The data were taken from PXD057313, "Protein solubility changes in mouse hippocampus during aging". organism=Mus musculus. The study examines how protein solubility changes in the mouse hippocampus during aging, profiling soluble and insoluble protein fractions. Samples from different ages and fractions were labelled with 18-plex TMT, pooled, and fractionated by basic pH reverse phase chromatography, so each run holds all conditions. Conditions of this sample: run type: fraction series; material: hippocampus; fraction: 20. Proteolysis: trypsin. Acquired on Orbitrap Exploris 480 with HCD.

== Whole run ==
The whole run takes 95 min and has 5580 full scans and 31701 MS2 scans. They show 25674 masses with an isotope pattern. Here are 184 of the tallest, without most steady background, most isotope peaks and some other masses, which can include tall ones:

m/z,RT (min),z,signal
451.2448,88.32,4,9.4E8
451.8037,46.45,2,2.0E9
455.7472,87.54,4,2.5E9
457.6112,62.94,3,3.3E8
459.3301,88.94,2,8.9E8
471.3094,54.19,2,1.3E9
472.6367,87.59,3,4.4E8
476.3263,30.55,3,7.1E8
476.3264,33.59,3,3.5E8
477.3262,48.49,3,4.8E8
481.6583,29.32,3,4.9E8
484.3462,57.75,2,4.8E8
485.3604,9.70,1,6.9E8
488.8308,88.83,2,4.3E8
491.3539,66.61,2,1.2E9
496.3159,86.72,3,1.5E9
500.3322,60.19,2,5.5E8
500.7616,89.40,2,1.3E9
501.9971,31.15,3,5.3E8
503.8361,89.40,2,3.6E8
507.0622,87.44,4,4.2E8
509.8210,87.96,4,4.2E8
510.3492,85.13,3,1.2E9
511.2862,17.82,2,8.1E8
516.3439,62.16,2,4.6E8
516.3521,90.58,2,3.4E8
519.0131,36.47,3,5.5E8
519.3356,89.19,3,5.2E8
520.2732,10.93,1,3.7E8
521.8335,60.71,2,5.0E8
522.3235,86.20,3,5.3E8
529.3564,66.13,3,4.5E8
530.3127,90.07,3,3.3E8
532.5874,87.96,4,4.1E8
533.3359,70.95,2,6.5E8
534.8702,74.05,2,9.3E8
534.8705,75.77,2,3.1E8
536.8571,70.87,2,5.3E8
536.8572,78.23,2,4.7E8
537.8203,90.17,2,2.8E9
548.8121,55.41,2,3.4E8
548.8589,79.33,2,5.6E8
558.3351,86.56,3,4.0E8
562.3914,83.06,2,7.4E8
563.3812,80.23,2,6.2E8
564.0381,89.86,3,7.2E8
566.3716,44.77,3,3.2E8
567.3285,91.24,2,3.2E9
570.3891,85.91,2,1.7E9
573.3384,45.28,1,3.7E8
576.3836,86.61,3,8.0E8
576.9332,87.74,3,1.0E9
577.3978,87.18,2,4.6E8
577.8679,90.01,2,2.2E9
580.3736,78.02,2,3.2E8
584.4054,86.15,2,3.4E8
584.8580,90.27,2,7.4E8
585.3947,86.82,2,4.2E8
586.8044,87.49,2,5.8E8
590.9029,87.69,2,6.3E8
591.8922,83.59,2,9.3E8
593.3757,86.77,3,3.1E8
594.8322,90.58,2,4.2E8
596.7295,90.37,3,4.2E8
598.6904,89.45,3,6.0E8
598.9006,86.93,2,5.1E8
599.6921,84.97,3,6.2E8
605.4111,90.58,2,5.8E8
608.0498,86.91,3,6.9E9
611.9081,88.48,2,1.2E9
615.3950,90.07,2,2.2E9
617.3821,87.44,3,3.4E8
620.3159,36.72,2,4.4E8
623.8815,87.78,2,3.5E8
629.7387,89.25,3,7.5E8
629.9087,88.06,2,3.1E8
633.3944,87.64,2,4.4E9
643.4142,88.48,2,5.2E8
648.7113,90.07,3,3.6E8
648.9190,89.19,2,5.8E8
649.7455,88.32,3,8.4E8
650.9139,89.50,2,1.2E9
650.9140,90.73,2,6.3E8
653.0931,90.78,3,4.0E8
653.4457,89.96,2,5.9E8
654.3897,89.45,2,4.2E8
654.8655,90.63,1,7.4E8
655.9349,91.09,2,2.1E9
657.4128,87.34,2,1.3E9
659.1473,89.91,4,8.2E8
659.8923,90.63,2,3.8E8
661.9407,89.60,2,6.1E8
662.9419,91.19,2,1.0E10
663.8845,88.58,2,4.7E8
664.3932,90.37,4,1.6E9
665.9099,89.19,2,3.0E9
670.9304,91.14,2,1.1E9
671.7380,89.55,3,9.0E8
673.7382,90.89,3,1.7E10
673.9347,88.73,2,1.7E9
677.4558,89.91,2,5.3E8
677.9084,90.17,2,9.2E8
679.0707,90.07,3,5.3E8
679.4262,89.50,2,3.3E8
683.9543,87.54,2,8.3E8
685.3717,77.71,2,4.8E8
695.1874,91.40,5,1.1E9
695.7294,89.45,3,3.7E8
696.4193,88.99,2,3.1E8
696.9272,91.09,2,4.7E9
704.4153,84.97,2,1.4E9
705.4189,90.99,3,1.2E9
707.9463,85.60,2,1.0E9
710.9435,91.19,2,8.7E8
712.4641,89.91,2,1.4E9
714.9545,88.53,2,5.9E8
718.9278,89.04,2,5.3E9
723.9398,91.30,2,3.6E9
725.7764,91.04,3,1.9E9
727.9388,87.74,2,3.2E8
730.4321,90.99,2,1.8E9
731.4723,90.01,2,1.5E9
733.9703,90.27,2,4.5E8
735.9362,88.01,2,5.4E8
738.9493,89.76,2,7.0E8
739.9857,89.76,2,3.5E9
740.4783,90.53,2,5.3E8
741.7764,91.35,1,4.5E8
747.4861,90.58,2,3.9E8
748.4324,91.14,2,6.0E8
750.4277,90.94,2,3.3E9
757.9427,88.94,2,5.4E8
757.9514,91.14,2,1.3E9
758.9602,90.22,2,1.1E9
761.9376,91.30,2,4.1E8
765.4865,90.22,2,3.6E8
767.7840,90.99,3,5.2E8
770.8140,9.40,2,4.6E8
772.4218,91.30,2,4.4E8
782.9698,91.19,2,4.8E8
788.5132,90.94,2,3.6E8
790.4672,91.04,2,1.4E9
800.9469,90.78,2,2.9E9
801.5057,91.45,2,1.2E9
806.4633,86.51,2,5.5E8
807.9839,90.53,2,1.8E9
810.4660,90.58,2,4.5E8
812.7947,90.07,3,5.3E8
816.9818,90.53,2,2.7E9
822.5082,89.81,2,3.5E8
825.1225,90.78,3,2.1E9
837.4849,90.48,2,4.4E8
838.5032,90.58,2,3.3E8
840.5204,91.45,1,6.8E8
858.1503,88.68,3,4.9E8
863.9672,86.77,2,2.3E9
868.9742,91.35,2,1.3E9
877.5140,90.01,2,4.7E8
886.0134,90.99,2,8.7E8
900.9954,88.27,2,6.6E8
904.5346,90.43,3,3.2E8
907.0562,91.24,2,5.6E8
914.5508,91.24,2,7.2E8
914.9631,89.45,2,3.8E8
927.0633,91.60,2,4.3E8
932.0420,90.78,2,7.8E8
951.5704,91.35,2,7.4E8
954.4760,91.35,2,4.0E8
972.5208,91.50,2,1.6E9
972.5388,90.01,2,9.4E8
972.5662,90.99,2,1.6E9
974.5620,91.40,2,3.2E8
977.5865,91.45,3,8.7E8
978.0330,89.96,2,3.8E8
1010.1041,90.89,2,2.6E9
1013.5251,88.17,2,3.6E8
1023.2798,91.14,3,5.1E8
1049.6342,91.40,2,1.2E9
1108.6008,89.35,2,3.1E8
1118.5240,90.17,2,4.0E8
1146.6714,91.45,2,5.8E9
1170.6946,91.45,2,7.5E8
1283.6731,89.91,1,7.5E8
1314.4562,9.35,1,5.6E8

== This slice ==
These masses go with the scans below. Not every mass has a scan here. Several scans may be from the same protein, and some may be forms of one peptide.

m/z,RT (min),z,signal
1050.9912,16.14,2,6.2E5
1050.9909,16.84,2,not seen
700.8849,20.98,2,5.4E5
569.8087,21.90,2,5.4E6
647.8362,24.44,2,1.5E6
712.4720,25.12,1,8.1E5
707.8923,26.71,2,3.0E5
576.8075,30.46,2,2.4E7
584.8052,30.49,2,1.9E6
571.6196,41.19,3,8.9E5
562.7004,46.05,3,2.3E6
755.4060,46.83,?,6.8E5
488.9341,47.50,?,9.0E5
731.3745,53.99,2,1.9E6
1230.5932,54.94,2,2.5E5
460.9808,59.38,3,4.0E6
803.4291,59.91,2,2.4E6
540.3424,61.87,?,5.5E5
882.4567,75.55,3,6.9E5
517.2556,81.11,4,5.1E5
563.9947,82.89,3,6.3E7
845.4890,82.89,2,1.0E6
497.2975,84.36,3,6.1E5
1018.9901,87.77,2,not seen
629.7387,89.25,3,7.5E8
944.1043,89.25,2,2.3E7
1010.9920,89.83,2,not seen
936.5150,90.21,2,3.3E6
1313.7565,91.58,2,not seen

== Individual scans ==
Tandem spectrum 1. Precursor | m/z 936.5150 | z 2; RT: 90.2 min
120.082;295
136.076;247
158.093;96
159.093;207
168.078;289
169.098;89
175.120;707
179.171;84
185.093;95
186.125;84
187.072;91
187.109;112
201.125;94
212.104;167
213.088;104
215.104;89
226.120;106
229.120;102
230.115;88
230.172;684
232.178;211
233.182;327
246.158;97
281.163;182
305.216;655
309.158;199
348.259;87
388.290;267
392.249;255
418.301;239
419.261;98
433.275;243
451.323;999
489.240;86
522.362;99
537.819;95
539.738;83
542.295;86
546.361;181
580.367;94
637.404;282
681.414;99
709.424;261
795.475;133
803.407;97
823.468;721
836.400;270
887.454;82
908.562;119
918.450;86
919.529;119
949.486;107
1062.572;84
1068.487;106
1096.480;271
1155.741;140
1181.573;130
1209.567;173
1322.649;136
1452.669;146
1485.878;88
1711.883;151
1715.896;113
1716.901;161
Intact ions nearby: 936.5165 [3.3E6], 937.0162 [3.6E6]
Ions assigned:
| m/z | ion |
|---|---|
| 451.323 | y1 |
| 580.367 | y2 |
| 681.414 | y3 |
| 392.249 | b1 |
| 836.400 | b5 |
| 949.486 | b6 |
| 1062.572 | b7 |
| 305.216 | intact tag |
Shortlist: {"(+304.21)-SEAEDILETEK(+304.21)": "secure"}

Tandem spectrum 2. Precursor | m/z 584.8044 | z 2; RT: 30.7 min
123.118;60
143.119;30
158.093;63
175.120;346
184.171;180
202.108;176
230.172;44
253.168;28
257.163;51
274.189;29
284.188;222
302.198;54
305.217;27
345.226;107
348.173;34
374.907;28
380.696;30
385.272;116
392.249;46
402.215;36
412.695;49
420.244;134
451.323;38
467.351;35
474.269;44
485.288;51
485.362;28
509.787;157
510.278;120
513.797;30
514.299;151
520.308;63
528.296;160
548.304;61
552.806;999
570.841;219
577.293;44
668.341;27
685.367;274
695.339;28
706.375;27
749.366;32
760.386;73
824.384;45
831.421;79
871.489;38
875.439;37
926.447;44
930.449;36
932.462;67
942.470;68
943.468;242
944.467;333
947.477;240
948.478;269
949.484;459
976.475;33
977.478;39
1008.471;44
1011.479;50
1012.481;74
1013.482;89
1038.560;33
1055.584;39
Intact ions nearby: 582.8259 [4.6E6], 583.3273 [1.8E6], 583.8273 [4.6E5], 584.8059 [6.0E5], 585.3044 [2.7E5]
Ions assigned:
| m/z | ion |
|---|---|
| 175.120 | y1 |
| 274.189 | y2 |
| 345.226 | y3 |
| 474.269 | y4 |
| 749.366 | y6 |
| 420.244 | b1 |
| 548.304 | b2 |
| 695.339 | b3 |
| 824.384 | b4 |
| 158.093 | y1-NH3 |
| 257.163 | y2-NH3 |
| 685.367 | y6-CH4SO |
| 760.386 | b4-CH4SO |
| 831.421 | b5-CH4SO |
| 976.475 | b6-H2O |
| 392.249 | a1 |
| 520.308 | a2 |
| 552.806 | parent-CH4SO++ |
| 305.217 | intact tag |
| 977.478 | b6-H2O isotope |
Shortlist: {"(+304.21)-DQM(+15.99)EAVR": "secure"}

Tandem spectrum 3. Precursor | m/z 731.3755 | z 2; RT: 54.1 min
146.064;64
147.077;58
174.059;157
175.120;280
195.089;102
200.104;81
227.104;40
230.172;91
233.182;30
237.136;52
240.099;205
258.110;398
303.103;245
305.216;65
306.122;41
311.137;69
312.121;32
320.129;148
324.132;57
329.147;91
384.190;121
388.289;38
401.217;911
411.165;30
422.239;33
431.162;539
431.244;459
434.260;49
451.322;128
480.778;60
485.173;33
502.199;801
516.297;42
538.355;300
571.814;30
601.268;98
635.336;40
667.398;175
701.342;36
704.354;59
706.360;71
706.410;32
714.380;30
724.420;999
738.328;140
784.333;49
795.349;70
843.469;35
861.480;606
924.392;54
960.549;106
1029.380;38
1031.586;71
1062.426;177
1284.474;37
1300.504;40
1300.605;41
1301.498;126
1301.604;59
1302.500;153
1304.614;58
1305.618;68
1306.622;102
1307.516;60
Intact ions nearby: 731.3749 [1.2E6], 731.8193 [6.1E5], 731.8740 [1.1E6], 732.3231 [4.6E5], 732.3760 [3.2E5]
Ions assigned:
| m/z | ion |
|---|---|
| 451.322 | y1 |
| 538.355 | y2 |
| 667.398 | y3 |
| 724.420 | y4 |
| 861.480 | y5 |
| 431.244 | y5++ |
| 960.549 | y6 |
| 480.778 | y6++ |
| 1031.586 | y7 |
| 516.297 | y7++ |
| 174.059 | b1 |
| 303.103 | b2 |
| 431.162 | b3 |
| 502.199 | b4 |
| 601.268 | b5 |
| 738.328 | b6 |
| 795.349 | b7 |
| 924.392 | b8 |
| 706.410 | y4-H2O |
| 843.469 | y5-H2O |
| 422.239 | y5-H2O++ |
| 571.814 | y8-NH3++ |
| 485.173 | b4-NH3 |
| 146.064 | a1 |
| 195.089 | internal HG |
| 200.104 | internal QA |
| 237.136 | internal VH |
| 240.099 | internal EQ-H2O |
| 258.110 | internal EQ |
| 306.122 | internal HGE-H2O |
| 311.137 | internal EQA-H2O |
| 324.132 | internal HGE |
| 329.147 | internal EQA |
| 411.165 | internal HGES |
| 305.216 | intact tag |
Shortlist: {"(+42.01)-MEQAVHGESK(+304.21)": "secure"}

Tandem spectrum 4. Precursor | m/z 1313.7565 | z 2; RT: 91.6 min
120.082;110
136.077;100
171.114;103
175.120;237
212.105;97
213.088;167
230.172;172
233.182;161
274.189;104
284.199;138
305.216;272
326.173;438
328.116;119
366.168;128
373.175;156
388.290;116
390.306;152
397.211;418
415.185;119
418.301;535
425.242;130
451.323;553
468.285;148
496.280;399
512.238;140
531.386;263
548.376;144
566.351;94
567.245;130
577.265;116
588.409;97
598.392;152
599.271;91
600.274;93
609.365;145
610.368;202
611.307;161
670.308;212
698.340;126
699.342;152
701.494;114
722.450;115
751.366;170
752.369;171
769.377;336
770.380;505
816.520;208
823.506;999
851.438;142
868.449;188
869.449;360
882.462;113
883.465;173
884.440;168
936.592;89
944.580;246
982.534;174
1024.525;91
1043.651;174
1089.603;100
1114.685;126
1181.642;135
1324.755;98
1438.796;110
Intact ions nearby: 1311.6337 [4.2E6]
Ions assigned:
| m/z | ion |
|---|---|
| 451.323 | y1 |
| 598.392 | y2 |
| 823.506 | y5 |
| 936.592 | y6 |
| 1324.755 | y10 |
| 418.301 | b1 |
| 531.386 | b2 |
| 588.409 | b3 |
| 701.494 | b4 |
| 816.520 | b5 |
| 944.580 | b6 |
| 1043.651 | b7 |
| 1114.685 | b8 |
| 390.306 | a1 |
| 284.199 | internal IGL |
| 120.082 | F immonium |
| 305.216 | intact tag |
Shortlist: {"(+304.21)-IIGLDQVAGMSETALPGAFK(+304.21)": "secure"}

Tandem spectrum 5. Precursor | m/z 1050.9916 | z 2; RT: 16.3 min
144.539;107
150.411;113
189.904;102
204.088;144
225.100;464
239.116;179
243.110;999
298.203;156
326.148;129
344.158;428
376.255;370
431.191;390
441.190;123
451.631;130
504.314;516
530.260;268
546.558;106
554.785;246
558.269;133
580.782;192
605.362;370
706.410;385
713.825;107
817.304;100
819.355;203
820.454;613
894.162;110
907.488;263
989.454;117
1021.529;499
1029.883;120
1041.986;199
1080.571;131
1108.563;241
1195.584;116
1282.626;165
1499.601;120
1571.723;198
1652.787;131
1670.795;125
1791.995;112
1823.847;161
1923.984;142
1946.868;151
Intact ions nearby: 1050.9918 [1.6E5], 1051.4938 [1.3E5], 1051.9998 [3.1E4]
Ions assigned:
| m/z | ion |
|---|---|
| 243.110 | y2 |
| 344.158 | y3 |
| 431.191 | y4 |
| 530.260 | y5 |
| 819.355 | y8 |
| 376.255 | b1 |
| 504.314 | b2 |
| 605.362 | b3 |
| 706.410 | b4 |
| 820.454 | b5 |
| 907.488 | b6 |
| 1021.529 | b7 |
| 1108.563 | b8 |
| 1282.626 | b10 |
| 1571.723 | b13 |
| 1670.795 | b14 |
| 225.100 | y2-H2O |
| 326.148 | y3-H2O |
| 1652.787 | b14-H2O |
| 1080.571 | a8 |
| 1041.986 | parent-H2O++ |
| 239.116 | internal TH |
Shortlist: {"(+304.21)-AQTTNSNSSSSSDVSTHS": "secure"}

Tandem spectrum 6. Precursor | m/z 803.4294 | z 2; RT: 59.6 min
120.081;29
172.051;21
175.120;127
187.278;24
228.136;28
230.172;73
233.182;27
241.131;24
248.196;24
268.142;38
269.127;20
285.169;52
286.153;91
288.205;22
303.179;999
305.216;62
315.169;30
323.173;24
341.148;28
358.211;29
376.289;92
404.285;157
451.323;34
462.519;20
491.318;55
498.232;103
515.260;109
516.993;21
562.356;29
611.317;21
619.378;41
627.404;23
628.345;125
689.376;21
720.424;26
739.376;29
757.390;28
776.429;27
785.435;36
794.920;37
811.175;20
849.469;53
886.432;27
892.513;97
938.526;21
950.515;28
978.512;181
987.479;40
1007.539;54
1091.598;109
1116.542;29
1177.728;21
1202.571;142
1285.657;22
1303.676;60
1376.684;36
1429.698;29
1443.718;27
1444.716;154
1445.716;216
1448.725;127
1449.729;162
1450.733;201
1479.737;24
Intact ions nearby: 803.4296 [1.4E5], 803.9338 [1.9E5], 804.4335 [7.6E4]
Ions assigned:
| m/z | ion |
|---|---|
| 175.120 | y1 |
| 303.179 | y2 |
| 515.260 | y4 |
| 628.345 | y5 |
| 757.390 | y6 |
| 886.432 | y7 |
| 987.479 | y8 |
| 1202.571 | y10 |
| 404.285 | b1 |
| 491.318 | b2 |
| 619.378 | b3 |
| 720.424 | b4 |
| 849.469 | b5 |
| 978.512 | b6 |
| 1091.598 | b7 |
| 1303.676 | b9 |
| 285.169 | y2-H2O |
| 286.153 | y2-NH3 |
| 498.232 | y4-NH3 |
| 611.317 | y5-NH3 |
| 739.376 | y6-H2O |
| 1285.657 | b9-H2O |
| 376.289 | a1 |
| 950.515 | a6 |
| 794.920 | parent-NH3++ |
| 341.148 | internal PDQ |
| 305.216 | intact tag |
Shortlist: {"(+304.21)-VSQTEEIPDQR": "secure"}

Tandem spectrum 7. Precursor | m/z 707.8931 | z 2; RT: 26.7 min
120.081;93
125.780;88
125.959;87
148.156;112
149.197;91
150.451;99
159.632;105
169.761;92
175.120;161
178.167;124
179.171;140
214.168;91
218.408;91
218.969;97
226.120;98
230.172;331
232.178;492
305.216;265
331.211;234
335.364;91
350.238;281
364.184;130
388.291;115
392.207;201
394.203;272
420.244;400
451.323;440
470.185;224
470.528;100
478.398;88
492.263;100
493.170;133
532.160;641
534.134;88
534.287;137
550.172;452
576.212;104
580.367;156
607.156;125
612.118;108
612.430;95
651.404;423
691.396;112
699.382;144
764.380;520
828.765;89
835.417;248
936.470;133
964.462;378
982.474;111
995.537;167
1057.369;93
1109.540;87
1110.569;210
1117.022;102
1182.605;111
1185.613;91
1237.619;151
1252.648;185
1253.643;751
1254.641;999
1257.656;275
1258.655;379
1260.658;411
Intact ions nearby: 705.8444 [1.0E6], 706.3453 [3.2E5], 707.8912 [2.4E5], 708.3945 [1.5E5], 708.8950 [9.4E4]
Ions assigned:
| m/z | ion |
|---|---|
| 451.323 | y1 |
| 580.367 | y2 |
| 651.404 | y3 |
| 995.537 | y6 |
| 420.244 | b1 |
| 534.287 | b2 |
| 764.380 | b4 |
| 835.417 | b5 |
| 964.462 | b6 |
| 936.470 | a6 |
| 699.382 | parent-NH3++ |
| 305.216 | intact tag |
Shortlist: {"(+304.21)-DNTEAEK(+304.21)": "probable"}

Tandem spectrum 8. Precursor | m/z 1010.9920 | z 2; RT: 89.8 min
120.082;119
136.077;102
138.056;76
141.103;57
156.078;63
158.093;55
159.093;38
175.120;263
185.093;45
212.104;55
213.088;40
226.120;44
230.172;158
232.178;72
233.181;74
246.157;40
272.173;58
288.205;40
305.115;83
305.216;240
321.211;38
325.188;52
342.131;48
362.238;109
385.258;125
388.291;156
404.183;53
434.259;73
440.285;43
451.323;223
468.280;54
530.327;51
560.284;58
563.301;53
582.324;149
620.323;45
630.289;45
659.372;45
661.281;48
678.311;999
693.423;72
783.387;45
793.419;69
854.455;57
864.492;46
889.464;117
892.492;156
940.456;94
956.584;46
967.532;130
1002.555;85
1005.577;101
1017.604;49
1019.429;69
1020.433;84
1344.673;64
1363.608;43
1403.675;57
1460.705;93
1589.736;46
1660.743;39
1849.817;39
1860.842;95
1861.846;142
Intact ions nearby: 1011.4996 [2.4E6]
Ions assigned:
| m/z | ion |
|---|---|
| 175.120 | y1 |
| 678.311 | y6 |
| 1019.429 | y9 |
| 362.238 | b1 |
| 530.327 | b3 |
| 659.372 | b4 |
| 889.464 | b6 |
| 1002.555 | b7 |
| 158.093 | y1-NH3 |
| 661.281 | y6-NH3 |
| 342.131 | internal PED |
| 305.216 | intact tag |
| 1020.433 | y9 isotope |
Shortlist: {"(+304.21)-GPAETELPEDPSMMGR": "probable"}

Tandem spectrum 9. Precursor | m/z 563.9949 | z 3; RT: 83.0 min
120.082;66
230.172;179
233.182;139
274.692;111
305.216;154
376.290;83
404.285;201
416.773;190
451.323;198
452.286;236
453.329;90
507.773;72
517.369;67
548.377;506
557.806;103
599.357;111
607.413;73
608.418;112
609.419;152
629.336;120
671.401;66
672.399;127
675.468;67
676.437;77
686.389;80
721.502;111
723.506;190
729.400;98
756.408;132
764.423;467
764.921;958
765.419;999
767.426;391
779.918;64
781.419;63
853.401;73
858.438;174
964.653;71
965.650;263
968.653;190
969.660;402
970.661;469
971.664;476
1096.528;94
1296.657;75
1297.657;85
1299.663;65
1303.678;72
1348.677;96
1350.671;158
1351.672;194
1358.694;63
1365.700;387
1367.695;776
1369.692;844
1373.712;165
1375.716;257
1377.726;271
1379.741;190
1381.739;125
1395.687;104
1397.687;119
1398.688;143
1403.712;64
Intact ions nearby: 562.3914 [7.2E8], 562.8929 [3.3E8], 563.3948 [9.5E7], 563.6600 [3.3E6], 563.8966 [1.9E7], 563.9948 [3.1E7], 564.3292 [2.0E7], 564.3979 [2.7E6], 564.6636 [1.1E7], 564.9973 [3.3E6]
Ions assigned:
| m/z | ion |
|---|---|
| 451.323 | y1 |
| 548.377 | y2 |
| 274.692 | y2++ |
| 676.437 | y4 |
| 416.773 | y5++ |
| 452.286 | b1 |
| 599.357 | b2 |
| 686.389 | b3 |
| 858.438 | b5 |
| 507.773 | b6++ |
| 120.082 | F immonium |
| 305.216 | intact tag |
Shortlist: {"(+304.21)-FFSGDRGAPK(+304.21)": "probable"}

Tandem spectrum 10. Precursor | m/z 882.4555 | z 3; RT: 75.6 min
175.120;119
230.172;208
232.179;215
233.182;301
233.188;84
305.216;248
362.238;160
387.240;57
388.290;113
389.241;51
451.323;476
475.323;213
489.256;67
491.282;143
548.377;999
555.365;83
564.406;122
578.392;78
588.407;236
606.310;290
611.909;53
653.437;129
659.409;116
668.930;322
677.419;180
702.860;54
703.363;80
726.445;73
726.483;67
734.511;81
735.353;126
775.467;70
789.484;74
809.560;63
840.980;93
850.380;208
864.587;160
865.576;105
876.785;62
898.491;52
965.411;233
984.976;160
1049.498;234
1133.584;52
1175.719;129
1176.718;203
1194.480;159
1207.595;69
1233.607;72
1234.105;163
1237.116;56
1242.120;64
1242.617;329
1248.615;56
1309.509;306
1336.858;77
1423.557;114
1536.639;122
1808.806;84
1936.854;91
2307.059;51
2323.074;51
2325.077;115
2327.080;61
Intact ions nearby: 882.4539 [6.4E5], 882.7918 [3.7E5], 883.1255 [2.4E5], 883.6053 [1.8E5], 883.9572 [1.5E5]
Ions assigned:
| m/z | ion |
|---|---|
| 451.323 | y1 |
| 548.377 | y2 |
| 677.419 | y3 |
| 555.365 | y4++ |
| 611.909 | y5++ |
| 1336.858 | y7 |
| 668.930 | y7++ |
| 726.445 | y8++ |
| 840.980 | y10++ |
| 898.491 | y11++ |
| 362.238 | b1 |
| 491.282 | b2 |
| 606.310 | b3 |
| 735.353 | b4 |
| 850.380 | b5 |
| 965.411 | b6 |
| 1194.480 | b8 |
| 1309.509 | b9 |
| 1423.557 | b11 |
| 1536.639 | b12 |
| 984.976 | b13++ |
| 1049.498 | b14++ |
| 659.409 | y3-H2O |
| 876.785 | parent-NH3+++ |
| 305.216 | intact tag |
Shortlist: {"(+304.21)-GEDEDDNDDGGLK(+304.21)EPK(+304.21)": "secure"}

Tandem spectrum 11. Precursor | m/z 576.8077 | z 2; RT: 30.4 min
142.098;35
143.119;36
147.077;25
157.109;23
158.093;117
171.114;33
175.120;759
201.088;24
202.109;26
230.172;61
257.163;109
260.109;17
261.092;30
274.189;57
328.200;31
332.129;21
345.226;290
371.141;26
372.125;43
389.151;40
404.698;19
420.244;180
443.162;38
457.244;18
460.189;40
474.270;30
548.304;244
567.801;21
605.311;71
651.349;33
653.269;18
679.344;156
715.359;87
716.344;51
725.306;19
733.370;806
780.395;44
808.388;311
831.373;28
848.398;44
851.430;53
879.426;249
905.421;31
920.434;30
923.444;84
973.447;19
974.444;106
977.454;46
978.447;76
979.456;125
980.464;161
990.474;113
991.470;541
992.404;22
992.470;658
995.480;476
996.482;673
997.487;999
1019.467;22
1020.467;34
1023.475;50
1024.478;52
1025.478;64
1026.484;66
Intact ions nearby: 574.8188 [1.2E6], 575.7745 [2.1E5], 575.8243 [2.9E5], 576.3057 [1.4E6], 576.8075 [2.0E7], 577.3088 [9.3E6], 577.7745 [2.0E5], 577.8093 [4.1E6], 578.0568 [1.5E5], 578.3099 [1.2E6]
Relative to scan 2, this peptide measures about 15.99 Da lighter. Recurring here: scan 2's b1, b2, y1, y2, y3 and y4. Shifted by that mass: that scan's b3 to 679.344, b4 to 808.388, y6 to 733.370.
Ions assigned:
| m/z | ion |
|---|---|
| 175.120 | y1 |
| 274.189 | y2 |
| 345.226 | y3 |
| 474.270 | y4 |
| 605.311 | y5 |
| 733.370 | y6 |
| 420.244 | b1 |
| 548.304 | b2 |
| 679.344 | b3 |
| 808.388 | b4 |
| 879.426 | b5 |
| 157.109 | y1-H2O |
| 158.093 | y1-NH3 |
| 257.163 | y2-NH3 |
| 328.200 | y3-NH3 |
| 457.244 | y4-NH3 |
| 715.359 | y6-H2O |
| 716.344 | y6-NH3 |
| 651.349 | a3 |
| 780.395 | a4 |
| 851.430 | a5 |
| 567.801 | parent-H2O++ |
| 143.119 | internal AV-CO |
| 171.114 | internal AV |
| 201.088 | internal EA |
| 260.109 | internal QM |
| 261.092 | internal ME |
| 332.129 | internal MEA |
| 371.141 | internal QME-H2O |
| 389.151 | internal QME |
| 460.189 | internal QMEA |
Shortlist: {"(+304.21)-DQMEAVR": "secure"}

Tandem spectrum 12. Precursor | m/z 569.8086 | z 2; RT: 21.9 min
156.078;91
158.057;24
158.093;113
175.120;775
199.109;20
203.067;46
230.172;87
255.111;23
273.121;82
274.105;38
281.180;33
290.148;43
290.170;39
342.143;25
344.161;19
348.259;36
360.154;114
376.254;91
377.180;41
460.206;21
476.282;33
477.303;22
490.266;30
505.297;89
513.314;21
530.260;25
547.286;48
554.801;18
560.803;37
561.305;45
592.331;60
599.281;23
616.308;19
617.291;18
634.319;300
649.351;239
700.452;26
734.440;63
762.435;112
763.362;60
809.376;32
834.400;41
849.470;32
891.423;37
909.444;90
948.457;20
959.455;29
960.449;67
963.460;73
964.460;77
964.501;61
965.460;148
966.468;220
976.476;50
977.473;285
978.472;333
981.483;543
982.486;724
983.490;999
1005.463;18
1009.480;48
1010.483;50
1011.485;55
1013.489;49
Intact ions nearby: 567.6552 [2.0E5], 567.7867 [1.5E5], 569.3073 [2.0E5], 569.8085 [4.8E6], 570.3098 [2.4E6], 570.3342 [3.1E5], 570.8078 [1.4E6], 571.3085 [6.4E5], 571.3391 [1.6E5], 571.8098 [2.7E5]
Ions assigned:
| m/z | ion |
|---|---|
| 175.120 | y1 |
| 290.148 | y2 |
| 377.180 | y3 |
| 490.266 | y4 |
| 547.286 | y5 |
| 634.319 | y6 |
| 763.362 | y7 |
| 376.254 | b1 |
| 505.297 | b2 |
| 592.331 | b3 |
| 649.351 | b4 |
| 762.435 | b5 |
| 849.470 | b6 |
| 964.501 | b7 |
| 158.093 | y1-NH3 |
| 273.121 | y2-NH3 |
| 360.154 | y3-NH3 |
| 530.260 | y5-NH3 |
| 616.308 | y6-H2O |
| 617.291 | y6-NH3 |
| 348.259 | a1 |
| 477.303 | a2 |
| 734.440 | a5 |
| 560.803 | parent-H2O++ |
| 274.105 | internal ESG |
| 561.305 | parent-H2O++ isotope |
Shortlist: {"(+304.21)-AESGLSDR": "secure"}

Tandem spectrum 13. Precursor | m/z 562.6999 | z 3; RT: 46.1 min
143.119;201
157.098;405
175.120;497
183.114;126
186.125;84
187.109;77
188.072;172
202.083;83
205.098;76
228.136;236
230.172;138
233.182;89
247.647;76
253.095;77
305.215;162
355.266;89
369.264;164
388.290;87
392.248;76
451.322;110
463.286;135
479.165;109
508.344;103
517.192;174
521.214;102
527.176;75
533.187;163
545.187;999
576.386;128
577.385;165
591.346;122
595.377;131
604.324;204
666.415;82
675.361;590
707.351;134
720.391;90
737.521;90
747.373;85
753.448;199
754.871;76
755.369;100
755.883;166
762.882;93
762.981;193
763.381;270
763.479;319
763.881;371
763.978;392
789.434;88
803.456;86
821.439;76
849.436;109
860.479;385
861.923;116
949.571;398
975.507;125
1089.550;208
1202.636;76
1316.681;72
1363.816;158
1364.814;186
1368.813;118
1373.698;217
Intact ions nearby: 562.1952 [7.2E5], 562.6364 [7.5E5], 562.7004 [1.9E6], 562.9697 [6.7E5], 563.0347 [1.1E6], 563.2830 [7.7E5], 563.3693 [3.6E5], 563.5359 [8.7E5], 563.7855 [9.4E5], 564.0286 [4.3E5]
Ions assigned:
| m/z | ion |
|---|---|
| 451.322 | y1 |
| 508.344 | y2 |
| 595.377 | y3 |
| 666.415 | y4 |
| 753.448 | y5 |
| 949.571 | y7 |
| 737.521 | b1 |
| 369.264 | b1++ |
| 305.215 | intact tag |
Shortlist: {"(+304.21)-K(+304.21)PVSASGK(+304.21)": "probable"}

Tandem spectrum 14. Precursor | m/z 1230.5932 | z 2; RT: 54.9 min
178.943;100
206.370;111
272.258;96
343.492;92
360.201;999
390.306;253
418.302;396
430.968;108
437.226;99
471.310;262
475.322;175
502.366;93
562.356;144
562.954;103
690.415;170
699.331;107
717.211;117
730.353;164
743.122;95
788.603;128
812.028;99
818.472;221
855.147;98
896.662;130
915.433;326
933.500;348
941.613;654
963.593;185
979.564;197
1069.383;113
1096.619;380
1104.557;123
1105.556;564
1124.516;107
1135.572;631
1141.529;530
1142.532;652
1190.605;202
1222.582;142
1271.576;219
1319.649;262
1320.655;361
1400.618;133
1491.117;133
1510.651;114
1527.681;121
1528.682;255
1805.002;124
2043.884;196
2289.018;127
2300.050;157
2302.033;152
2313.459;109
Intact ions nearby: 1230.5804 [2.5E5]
Ions assigned:
| m/z | ion |
|---|---|
| 360.201 | y3 |
| 730.353 | y7 |
| 915.433 | y9 |
| 1141.529 | y11 |
| 1527.681 | y14 |
| 418.302 | b1 |
| 475.322 | b2 |
| 562.356 | b3 |
| 690.415 | b4 |
| 818.472 | b5 |
| 933.500 | b6 |
| 1190.605 | b8 |
| 1319.649 | b9 |
| 1510.651 | y14-NH3 |
| 390.306 | a1 |
| 1142.532 | y11 isotope |
| 1320.655 | b9 isotope |
Shortlist: {"(+304.21)-LGSQQDQEEPEGQGPTDQGR": "secure"}

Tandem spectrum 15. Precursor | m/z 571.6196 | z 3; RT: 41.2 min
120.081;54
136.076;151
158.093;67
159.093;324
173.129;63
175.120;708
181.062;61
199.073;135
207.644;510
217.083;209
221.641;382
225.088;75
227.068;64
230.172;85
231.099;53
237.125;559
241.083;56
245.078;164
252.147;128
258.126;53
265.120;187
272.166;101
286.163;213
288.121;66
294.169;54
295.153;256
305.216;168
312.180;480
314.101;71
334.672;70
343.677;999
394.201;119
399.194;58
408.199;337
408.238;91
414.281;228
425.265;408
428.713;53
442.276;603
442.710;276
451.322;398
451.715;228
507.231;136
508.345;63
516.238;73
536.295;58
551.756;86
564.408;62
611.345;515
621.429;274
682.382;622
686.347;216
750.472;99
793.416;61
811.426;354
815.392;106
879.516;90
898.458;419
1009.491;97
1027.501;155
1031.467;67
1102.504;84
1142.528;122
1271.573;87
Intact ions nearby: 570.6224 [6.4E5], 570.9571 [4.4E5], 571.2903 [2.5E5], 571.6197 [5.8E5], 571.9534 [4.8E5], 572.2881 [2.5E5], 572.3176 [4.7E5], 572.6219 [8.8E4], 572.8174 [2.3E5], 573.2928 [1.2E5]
Ions assigned:
| m/z | ion |
|---|---|
| 175.120 | y1 |
| 312.180 | y2 |
| 425.265 | y3 |
| 611.345 | y4 |
| 682.382 | y5 |
| 811.426 | y6 |
| 898.458 | y7 |
| 1027.501 | y8 |
| 1142.528 | y9 |
| 1271.573 | y10 |
| 442.276 | b1 |
| 221.641 | b1++ |
| 286.163 | b2++ |
| 686.347 | b3 |
| 343.677 | b3++ |
| 815.392 | b4 |
| 408.199 | b4++ |
| 451.715 | b5++ |
| 1031.467 | b6 |
| 516.238 | b6++ |
| 1102.504 | b7 |
| 551.756 | b7++ |
| 158.093 | y1-NH3 |
| 294.169 | y2-H2O |
| 295.153 | y2-NH3 |
| 408.238 | y3-NH3 |
| 793.416 | y6-H2O |
| 1009.491 | y8-H2O |
| 334.672 | b3-H2O++ |
| 399.194 | b4-H2O++ |
| 442.710 | b5-H2O++ |
| 507.231 | b6-H2O++ |
| 414.281 | a1 |
| 199.073 | internal ES-H2O |
| 217.083 | internal ES |
| 227.068 | internal ED-H2O |
| 245.078 | internal ED |
| 258.126 | internal AW |
| 288.121 | internal SEA |
| 159.093 | W immonium |
| 305.216 | intact tag |
Shortlist: {"(+304.21)-HEDESEAWLHR": "secure"}

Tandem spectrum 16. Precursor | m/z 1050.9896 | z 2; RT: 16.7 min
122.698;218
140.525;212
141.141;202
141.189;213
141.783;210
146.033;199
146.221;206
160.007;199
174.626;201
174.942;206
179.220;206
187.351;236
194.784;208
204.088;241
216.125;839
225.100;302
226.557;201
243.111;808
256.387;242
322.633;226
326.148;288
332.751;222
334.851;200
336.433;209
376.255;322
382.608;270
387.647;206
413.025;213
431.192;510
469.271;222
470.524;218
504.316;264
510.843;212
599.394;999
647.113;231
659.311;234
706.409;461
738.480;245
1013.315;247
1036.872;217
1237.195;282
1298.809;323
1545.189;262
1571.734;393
Same precursor as scan 5 and at about the same time. The peaks in common include scan 5's b1, b2, b4, b13, y2 and y4.
Ions assigned:
| m/z | ion |
|---|---|
| 243.111 | y2 |
| 431.192 | y4 |
| 376.255 | b1 |
| 504.316 | b2 |
| 706.409 | b4 |
| 1571.734 | b13 |
| 225.100 | y2-H2O |
| 326.148 | y3-H2O |
Shortlist: {"(+304.21)-AQTTNSNSSSSSDVSTHS": "probable"}

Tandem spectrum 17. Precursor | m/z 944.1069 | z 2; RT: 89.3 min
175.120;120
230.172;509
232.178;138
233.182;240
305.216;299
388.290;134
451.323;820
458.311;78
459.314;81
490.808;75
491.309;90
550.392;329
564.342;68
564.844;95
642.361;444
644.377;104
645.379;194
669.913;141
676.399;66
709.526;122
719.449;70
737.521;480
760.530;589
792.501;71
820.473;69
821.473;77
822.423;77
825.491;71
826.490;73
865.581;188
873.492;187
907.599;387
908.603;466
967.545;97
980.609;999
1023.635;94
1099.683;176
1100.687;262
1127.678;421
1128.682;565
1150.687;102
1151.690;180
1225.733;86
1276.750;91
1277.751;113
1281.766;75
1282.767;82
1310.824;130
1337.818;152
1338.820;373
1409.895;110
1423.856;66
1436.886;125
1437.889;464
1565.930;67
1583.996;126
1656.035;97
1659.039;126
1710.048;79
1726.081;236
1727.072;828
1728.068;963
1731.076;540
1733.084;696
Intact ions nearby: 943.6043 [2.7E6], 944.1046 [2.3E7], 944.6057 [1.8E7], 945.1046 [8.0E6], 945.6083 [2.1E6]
Ions assigned:
| m/z | ion |
|---|---|
| 451.323 | y1 |
| 550.392 | y2 |
| 760.530 | y4 |
| 907.599 | y5 |
| 1150.687 | y7 |
| 737.521 | b1 |
| 865.581 | b2 |
| 980.609 | b3 |
| 1127.678 | b4 |
| 564.342 | b4++ |
| 1337.818 | b6 |
| 1436.886 | b7 |
| 709.526 | a1 |
| 1099.683 | a4 |
| 305.216 | intact tag |
| 564.844 | b4++ isotope |
| 1128.682 | b4 isotope |
Shortlist: {"(+304.21)-K(+304.21)QDFPLVK(+304.21)": "secure"}

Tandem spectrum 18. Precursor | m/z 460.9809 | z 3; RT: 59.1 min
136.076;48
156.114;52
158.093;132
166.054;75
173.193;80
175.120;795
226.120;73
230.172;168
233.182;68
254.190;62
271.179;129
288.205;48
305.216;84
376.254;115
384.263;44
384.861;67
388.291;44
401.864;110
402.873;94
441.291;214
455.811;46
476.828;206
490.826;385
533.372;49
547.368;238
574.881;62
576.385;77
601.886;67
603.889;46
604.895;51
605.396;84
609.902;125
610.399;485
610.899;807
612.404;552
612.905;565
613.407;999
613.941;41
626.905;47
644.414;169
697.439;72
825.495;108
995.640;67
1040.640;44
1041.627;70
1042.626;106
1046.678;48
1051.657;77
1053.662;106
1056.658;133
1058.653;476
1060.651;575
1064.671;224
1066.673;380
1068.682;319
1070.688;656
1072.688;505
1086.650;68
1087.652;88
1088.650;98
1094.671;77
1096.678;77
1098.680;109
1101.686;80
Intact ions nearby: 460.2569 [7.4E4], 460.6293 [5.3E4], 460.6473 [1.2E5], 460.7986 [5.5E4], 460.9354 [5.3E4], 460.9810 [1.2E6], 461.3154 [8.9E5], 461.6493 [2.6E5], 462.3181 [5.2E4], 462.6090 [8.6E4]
Ions assigned:
| m/z | ion |
|---|---|
| 175.120 | y1 |
| 288.205 | y2 |
| 644.414 | y6 |
| 441.291 | b3++ |
| 490.826 | b4++ |
| 547.368 | b5++ |
| 158.093 | y1-NH3 |
| 271.179 | y2-NH3 |
| 384.263 | y3-NH3 |
| 305.216 | intact tag |
Shortlist: {"(+304.21)-K(+304.21)GSVILR": "secure"}

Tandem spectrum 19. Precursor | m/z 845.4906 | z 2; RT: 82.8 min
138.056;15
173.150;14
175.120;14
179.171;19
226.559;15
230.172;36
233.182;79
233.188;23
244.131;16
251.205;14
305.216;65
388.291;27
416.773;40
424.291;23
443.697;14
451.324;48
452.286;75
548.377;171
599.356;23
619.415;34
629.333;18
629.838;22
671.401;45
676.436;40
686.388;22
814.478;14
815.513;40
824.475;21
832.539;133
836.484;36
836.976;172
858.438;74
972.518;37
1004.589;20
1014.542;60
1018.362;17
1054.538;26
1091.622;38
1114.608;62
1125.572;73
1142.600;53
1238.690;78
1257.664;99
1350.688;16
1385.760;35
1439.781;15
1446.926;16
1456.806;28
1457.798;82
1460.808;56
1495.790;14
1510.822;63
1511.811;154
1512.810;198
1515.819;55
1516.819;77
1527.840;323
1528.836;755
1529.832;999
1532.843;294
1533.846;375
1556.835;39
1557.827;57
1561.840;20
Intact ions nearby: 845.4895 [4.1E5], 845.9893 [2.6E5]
Same neutral mass as scan 9, in a different charge state and at about the same time. The peaks in common include scan 9's b1, b2, b3, b5, y1, y2, y4 and y5++.
Ions assigned:
| m/z | ion |
|---|---|
| 451.324 | y1 |
| 548.377 | y2 |
| 619.415 | y3 |
| 676.436 | y4 |
| 832.539 | y5 |
| 416.773 | y5++ |
| 1004.589 | y7 |
| 1091.622 | y8 |
| 1238.690 | y9 |
| 452.286 | b1 |
| 599.356 | b2 |
| 686.388 | b3 |
| 858.438 | b5 |
| 1014.542 | b6 |
| 1142.600 | b8 |
| 815.513 | y5-NH3 |
| 1054.538 | b7-NH3 |
| 1125.572 | b8-NH3 |
| 424.291 | a1 |
| 1114.608 | a8 |
| 836.484 | parent-H2O++ |
| 836.976 | parent-NH3++ |
| 305.216 | intact tag |
Shortlist: {"(+304.21)-FFSGDRGAPK(+304.21)": "secure"}

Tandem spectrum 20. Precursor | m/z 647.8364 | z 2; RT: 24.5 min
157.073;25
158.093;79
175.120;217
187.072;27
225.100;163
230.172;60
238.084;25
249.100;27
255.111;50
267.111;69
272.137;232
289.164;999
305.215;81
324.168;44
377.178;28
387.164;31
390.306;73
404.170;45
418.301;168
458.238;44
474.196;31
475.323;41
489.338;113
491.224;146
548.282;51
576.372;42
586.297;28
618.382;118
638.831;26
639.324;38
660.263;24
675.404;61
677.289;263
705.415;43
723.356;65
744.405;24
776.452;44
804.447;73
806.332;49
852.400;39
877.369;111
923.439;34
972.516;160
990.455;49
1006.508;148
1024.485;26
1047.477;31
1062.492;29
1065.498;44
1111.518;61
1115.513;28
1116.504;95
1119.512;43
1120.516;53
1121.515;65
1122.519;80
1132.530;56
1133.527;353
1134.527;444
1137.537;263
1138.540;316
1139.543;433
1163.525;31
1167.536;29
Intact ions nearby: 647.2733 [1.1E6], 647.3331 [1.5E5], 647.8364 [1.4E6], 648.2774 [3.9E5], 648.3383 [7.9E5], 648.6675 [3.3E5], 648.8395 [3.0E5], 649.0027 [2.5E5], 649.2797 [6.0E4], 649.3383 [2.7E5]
Ions assigned:
| m/z | ion |
|---|---|
| 175.120 | y1 |
| 289.164 | y2 |
| 491.224 | y4 |
| 677.289 | y6 |
| 806.332 | y7 |
| 877.369 | y8 |
| 418.301 | b1 |
| 489.338 | b2 |
| 618.382 | b3 |
| 675.404 | b4 |
| 804.447 | b5 |
| 1006.508 | b7 |
| 158.093 | y1-NH3 |
| 272.137 | y2-NH3 |
| 387.164 | y3-NH3 |
| 474.196 | y4-NH3 |
| 660.263 | y6-NH3 |
| 390.306 | a1 |
| 776.452 | a5 |
| 638.831 | parent-H2O++ |
| 639.324 | parent-NH3++ |
| 187.072 | internal EG |
| 305.215 | intact tag |
Shortlist: {"(+304.21)-LAEGESDNR": "secure"}

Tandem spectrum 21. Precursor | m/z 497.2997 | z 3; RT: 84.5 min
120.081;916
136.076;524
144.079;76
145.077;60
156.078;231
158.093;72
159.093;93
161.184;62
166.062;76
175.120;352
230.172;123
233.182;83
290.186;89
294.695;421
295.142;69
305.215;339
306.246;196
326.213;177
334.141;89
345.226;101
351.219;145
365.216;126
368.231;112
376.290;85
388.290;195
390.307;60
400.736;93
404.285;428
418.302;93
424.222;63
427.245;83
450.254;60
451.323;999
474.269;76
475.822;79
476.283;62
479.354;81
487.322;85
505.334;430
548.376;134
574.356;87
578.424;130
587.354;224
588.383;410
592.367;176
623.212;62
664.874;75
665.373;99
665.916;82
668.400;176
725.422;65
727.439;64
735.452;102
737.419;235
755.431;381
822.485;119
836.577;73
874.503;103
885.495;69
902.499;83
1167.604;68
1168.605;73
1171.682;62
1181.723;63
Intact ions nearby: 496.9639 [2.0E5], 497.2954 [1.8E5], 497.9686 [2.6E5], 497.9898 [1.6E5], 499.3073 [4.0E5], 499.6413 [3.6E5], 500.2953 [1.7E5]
Ions assigned:
| m/z | ion |
|---|---|
| 451.323 | y1 |
| 588.383 | y2 |
| 294.695 | y2++ |
| 735.452 | y3 |
| 368.231 | y3++ |
| 822.485 | y4 |
| 404.285 | b1 |
| 505.334 | b2 |
| 668.400 | b3 |
| 755.431 | b4 |
| 902.499 | b5 |
| 487.322 | b2-H2O |
| 737.419 | b4-H2O |
| 376.290 | a1 |
| 727.439 | a4 |
| 874.503 | a5 |
| 120.081 | F immonium |
| 136.076 | Y immonium |
| 305.215 | intact tag |
Shortlist: {"(+304.21)-VTYSFHK(+304.21)": "probable"}

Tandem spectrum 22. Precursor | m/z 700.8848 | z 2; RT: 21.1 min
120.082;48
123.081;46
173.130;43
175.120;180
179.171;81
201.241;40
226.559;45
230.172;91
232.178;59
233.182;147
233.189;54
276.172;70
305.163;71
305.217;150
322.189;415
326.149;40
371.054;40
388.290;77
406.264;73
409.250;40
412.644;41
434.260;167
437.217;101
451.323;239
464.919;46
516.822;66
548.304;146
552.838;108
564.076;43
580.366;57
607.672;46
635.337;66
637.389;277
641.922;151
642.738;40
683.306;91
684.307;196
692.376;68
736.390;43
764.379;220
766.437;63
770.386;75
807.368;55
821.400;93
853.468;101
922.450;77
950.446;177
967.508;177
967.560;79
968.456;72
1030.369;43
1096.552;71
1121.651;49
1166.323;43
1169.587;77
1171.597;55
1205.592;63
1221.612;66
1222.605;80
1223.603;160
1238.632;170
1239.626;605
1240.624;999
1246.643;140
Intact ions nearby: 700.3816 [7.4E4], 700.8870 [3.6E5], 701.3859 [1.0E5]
Ions assigned:
| m/z | ion |
|---|---|
| 451.323 | y1 |
| 580.366 | y2 |
| 637.389 | y3 |
| 766.437 | y4 |
| 853.468 | y5 |
| 967.508 | y6 |
| 434.260 | b1 |
| 548.304 | b2 |
| 635.337 | b3 |
| 764.379 | b4 |
| 821.400 | b5 |
| 950.446 | b6 |
| 406.264 | a1 |
| 736.390 | a4 |
| 922.450 | a6 |
| 692.376 | parent-NH3++ |
| 305.217 | intact tag |
Shortlist: {"(+304.21)-ENSEGEK(+304.21)": "secure"}

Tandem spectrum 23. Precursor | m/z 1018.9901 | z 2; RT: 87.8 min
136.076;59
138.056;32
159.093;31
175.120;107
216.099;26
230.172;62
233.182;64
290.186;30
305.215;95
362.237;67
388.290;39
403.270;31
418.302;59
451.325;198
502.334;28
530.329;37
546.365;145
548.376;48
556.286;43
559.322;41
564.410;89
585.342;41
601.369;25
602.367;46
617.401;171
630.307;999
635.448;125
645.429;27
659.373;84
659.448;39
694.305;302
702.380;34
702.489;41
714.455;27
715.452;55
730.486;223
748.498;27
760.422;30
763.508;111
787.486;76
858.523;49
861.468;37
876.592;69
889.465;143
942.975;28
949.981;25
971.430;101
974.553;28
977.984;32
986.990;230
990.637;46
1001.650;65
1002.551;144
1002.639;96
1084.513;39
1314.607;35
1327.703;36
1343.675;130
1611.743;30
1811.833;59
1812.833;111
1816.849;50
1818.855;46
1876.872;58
Relative to scan 8, this peptide measures about 16.00 Da heavier. The peaks in common include scan 8's b1, b3, b4, b6, b7 and y1. Shifted by that mass: that scan's y6 to 694.305.
Ions assigned:
| m/z | ion |
|---|---|
| 175.120 | y1 |
| 694.305 | y6 |
| 362.237 | b1 |
| 530.329 | b3 |
| 659.373 | b4 |
| 760.422 | b5 |
| 889.465 | b6 |
| 1002.551 | b7 |
| 1343.675 | b10 |
| 630.307 | y6-CH4SO |
| 971.430 | y9-CH4SO |
| 1084.513 | y10-CH4SO |
| 1314.607 | y12-CH4SO |
| 1611.743 | y15-CH4SO |
| 502.334 | a3 |
| 861.468 | a6 |
| 974.553 | a7 |
| 986.990 | parent-CH4SO++ |
| 305.215 | intact tag |
Shortlist: {"(+304.21)-GPAETELPEDPSMM(+15.99)GR": "uncertain", "(+304.21)-GPAETELPEDPSM(+15.99)MGR": "uncertain"}
Too few site-determining ions to place the modification firmly.

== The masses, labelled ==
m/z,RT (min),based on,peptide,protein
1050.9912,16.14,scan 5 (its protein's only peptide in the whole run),(+304.21)-AQTTNSNSSSSSDVSTHS,Clasp1 (or a close relative) (rests on one peptide)
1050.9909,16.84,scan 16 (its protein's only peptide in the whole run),(+304.21)-AQTTNSNSSSSSDVSTHS,Clasp1 (or a close relative) (rests on one peptide)
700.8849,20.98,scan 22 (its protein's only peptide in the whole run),(+304.21)-ENSEGEK(+304.21),Ppig (rests on one peptide)
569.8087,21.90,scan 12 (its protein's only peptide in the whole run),(+304.21)-AESGLSDR,Them6 (rests on one peptide)
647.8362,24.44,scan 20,(+304.21)-LAEGESDNR,Mta2
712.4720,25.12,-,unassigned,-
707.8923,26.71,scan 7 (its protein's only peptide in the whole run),(+304.21)-DNTEAEK(+304.21),Sap30bp (rests on one peptide)
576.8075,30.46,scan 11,(+304.21)-DQMEAVR,Dpp6
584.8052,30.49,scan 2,(+304.21)-DQM(+15.99)EAVR,Dpp6
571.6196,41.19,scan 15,(+304.21)-HEDESEAWLHR,Dpp6
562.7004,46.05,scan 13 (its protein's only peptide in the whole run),(+304.21)-K(+304.21)PVSASGK(+304.21),Smg5 (rests on one peptide)
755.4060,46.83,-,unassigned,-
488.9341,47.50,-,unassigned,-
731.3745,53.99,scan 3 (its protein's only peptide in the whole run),(+42.01)-MEQAVHGESK(+304.21),Nsdhl (rests on one peptide)
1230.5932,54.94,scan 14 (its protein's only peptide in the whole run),(+304.21)-LGSQQDQEEPEGQGPTDQGR,Carmil3 (rests on one peptide)
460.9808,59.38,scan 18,(+304.21)-K(+304.21)GSVILR,Dpp6
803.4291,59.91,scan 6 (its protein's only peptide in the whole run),(+304.21)-VSQTEEIPDQR,Camsap1 (rests on one peptide)
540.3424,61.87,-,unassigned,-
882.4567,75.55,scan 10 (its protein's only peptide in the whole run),(+304.21)-GEDEDDNDDGGLK(+304.21)EPK(+304.21),Chd5 (rests on one peptide)
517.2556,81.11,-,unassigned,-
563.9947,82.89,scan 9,(+304.21)-FFSGDRGAPK(+304.21),Mbp
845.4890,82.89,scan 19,(+304.21)-FFSGDRGAPK(+304.21),Mbp
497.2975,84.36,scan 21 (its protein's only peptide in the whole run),(+304.21)-VTYSFHK(+304.21),Pcdhga1 (rests on one peptide)
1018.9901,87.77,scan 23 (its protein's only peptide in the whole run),(+304.21)-GPAETELPEDPSMM(+15.99)GR (site uncertain),Kcnq2 (or a close relative) (rests on one peptide)
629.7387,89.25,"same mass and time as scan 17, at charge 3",(+304.21)-K(+304.21)QDFPLVK(+304.21),Atp6v1e1
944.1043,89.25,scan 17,(+304.21)-K(+304.21)QDFPLVK(+304.21),Atp6v1e1
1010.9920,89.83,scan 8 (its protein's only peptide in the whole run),(+304.21)-GPAETELPEDPSMMGR,Kcnq2 (or a close relative) (rests on one peptide)
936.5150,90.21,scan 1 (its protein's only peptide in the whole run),(+304.21)-SEAEDILETEK(+304.21),Plgrkt (rests on one peptide)
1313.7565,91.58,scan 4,(+304.21)-IIGLDQVAGMSETALPGAFK(+304.21),Myh9

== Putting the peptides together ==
- Scans 2, 11, 15 and 18: 3 peptides of A-type potassium channel modulatory protein DPP6 (Dpp6, Q9Z218). These scans cover residues 101-107, 361-371 and 626-632 of its 804 residues.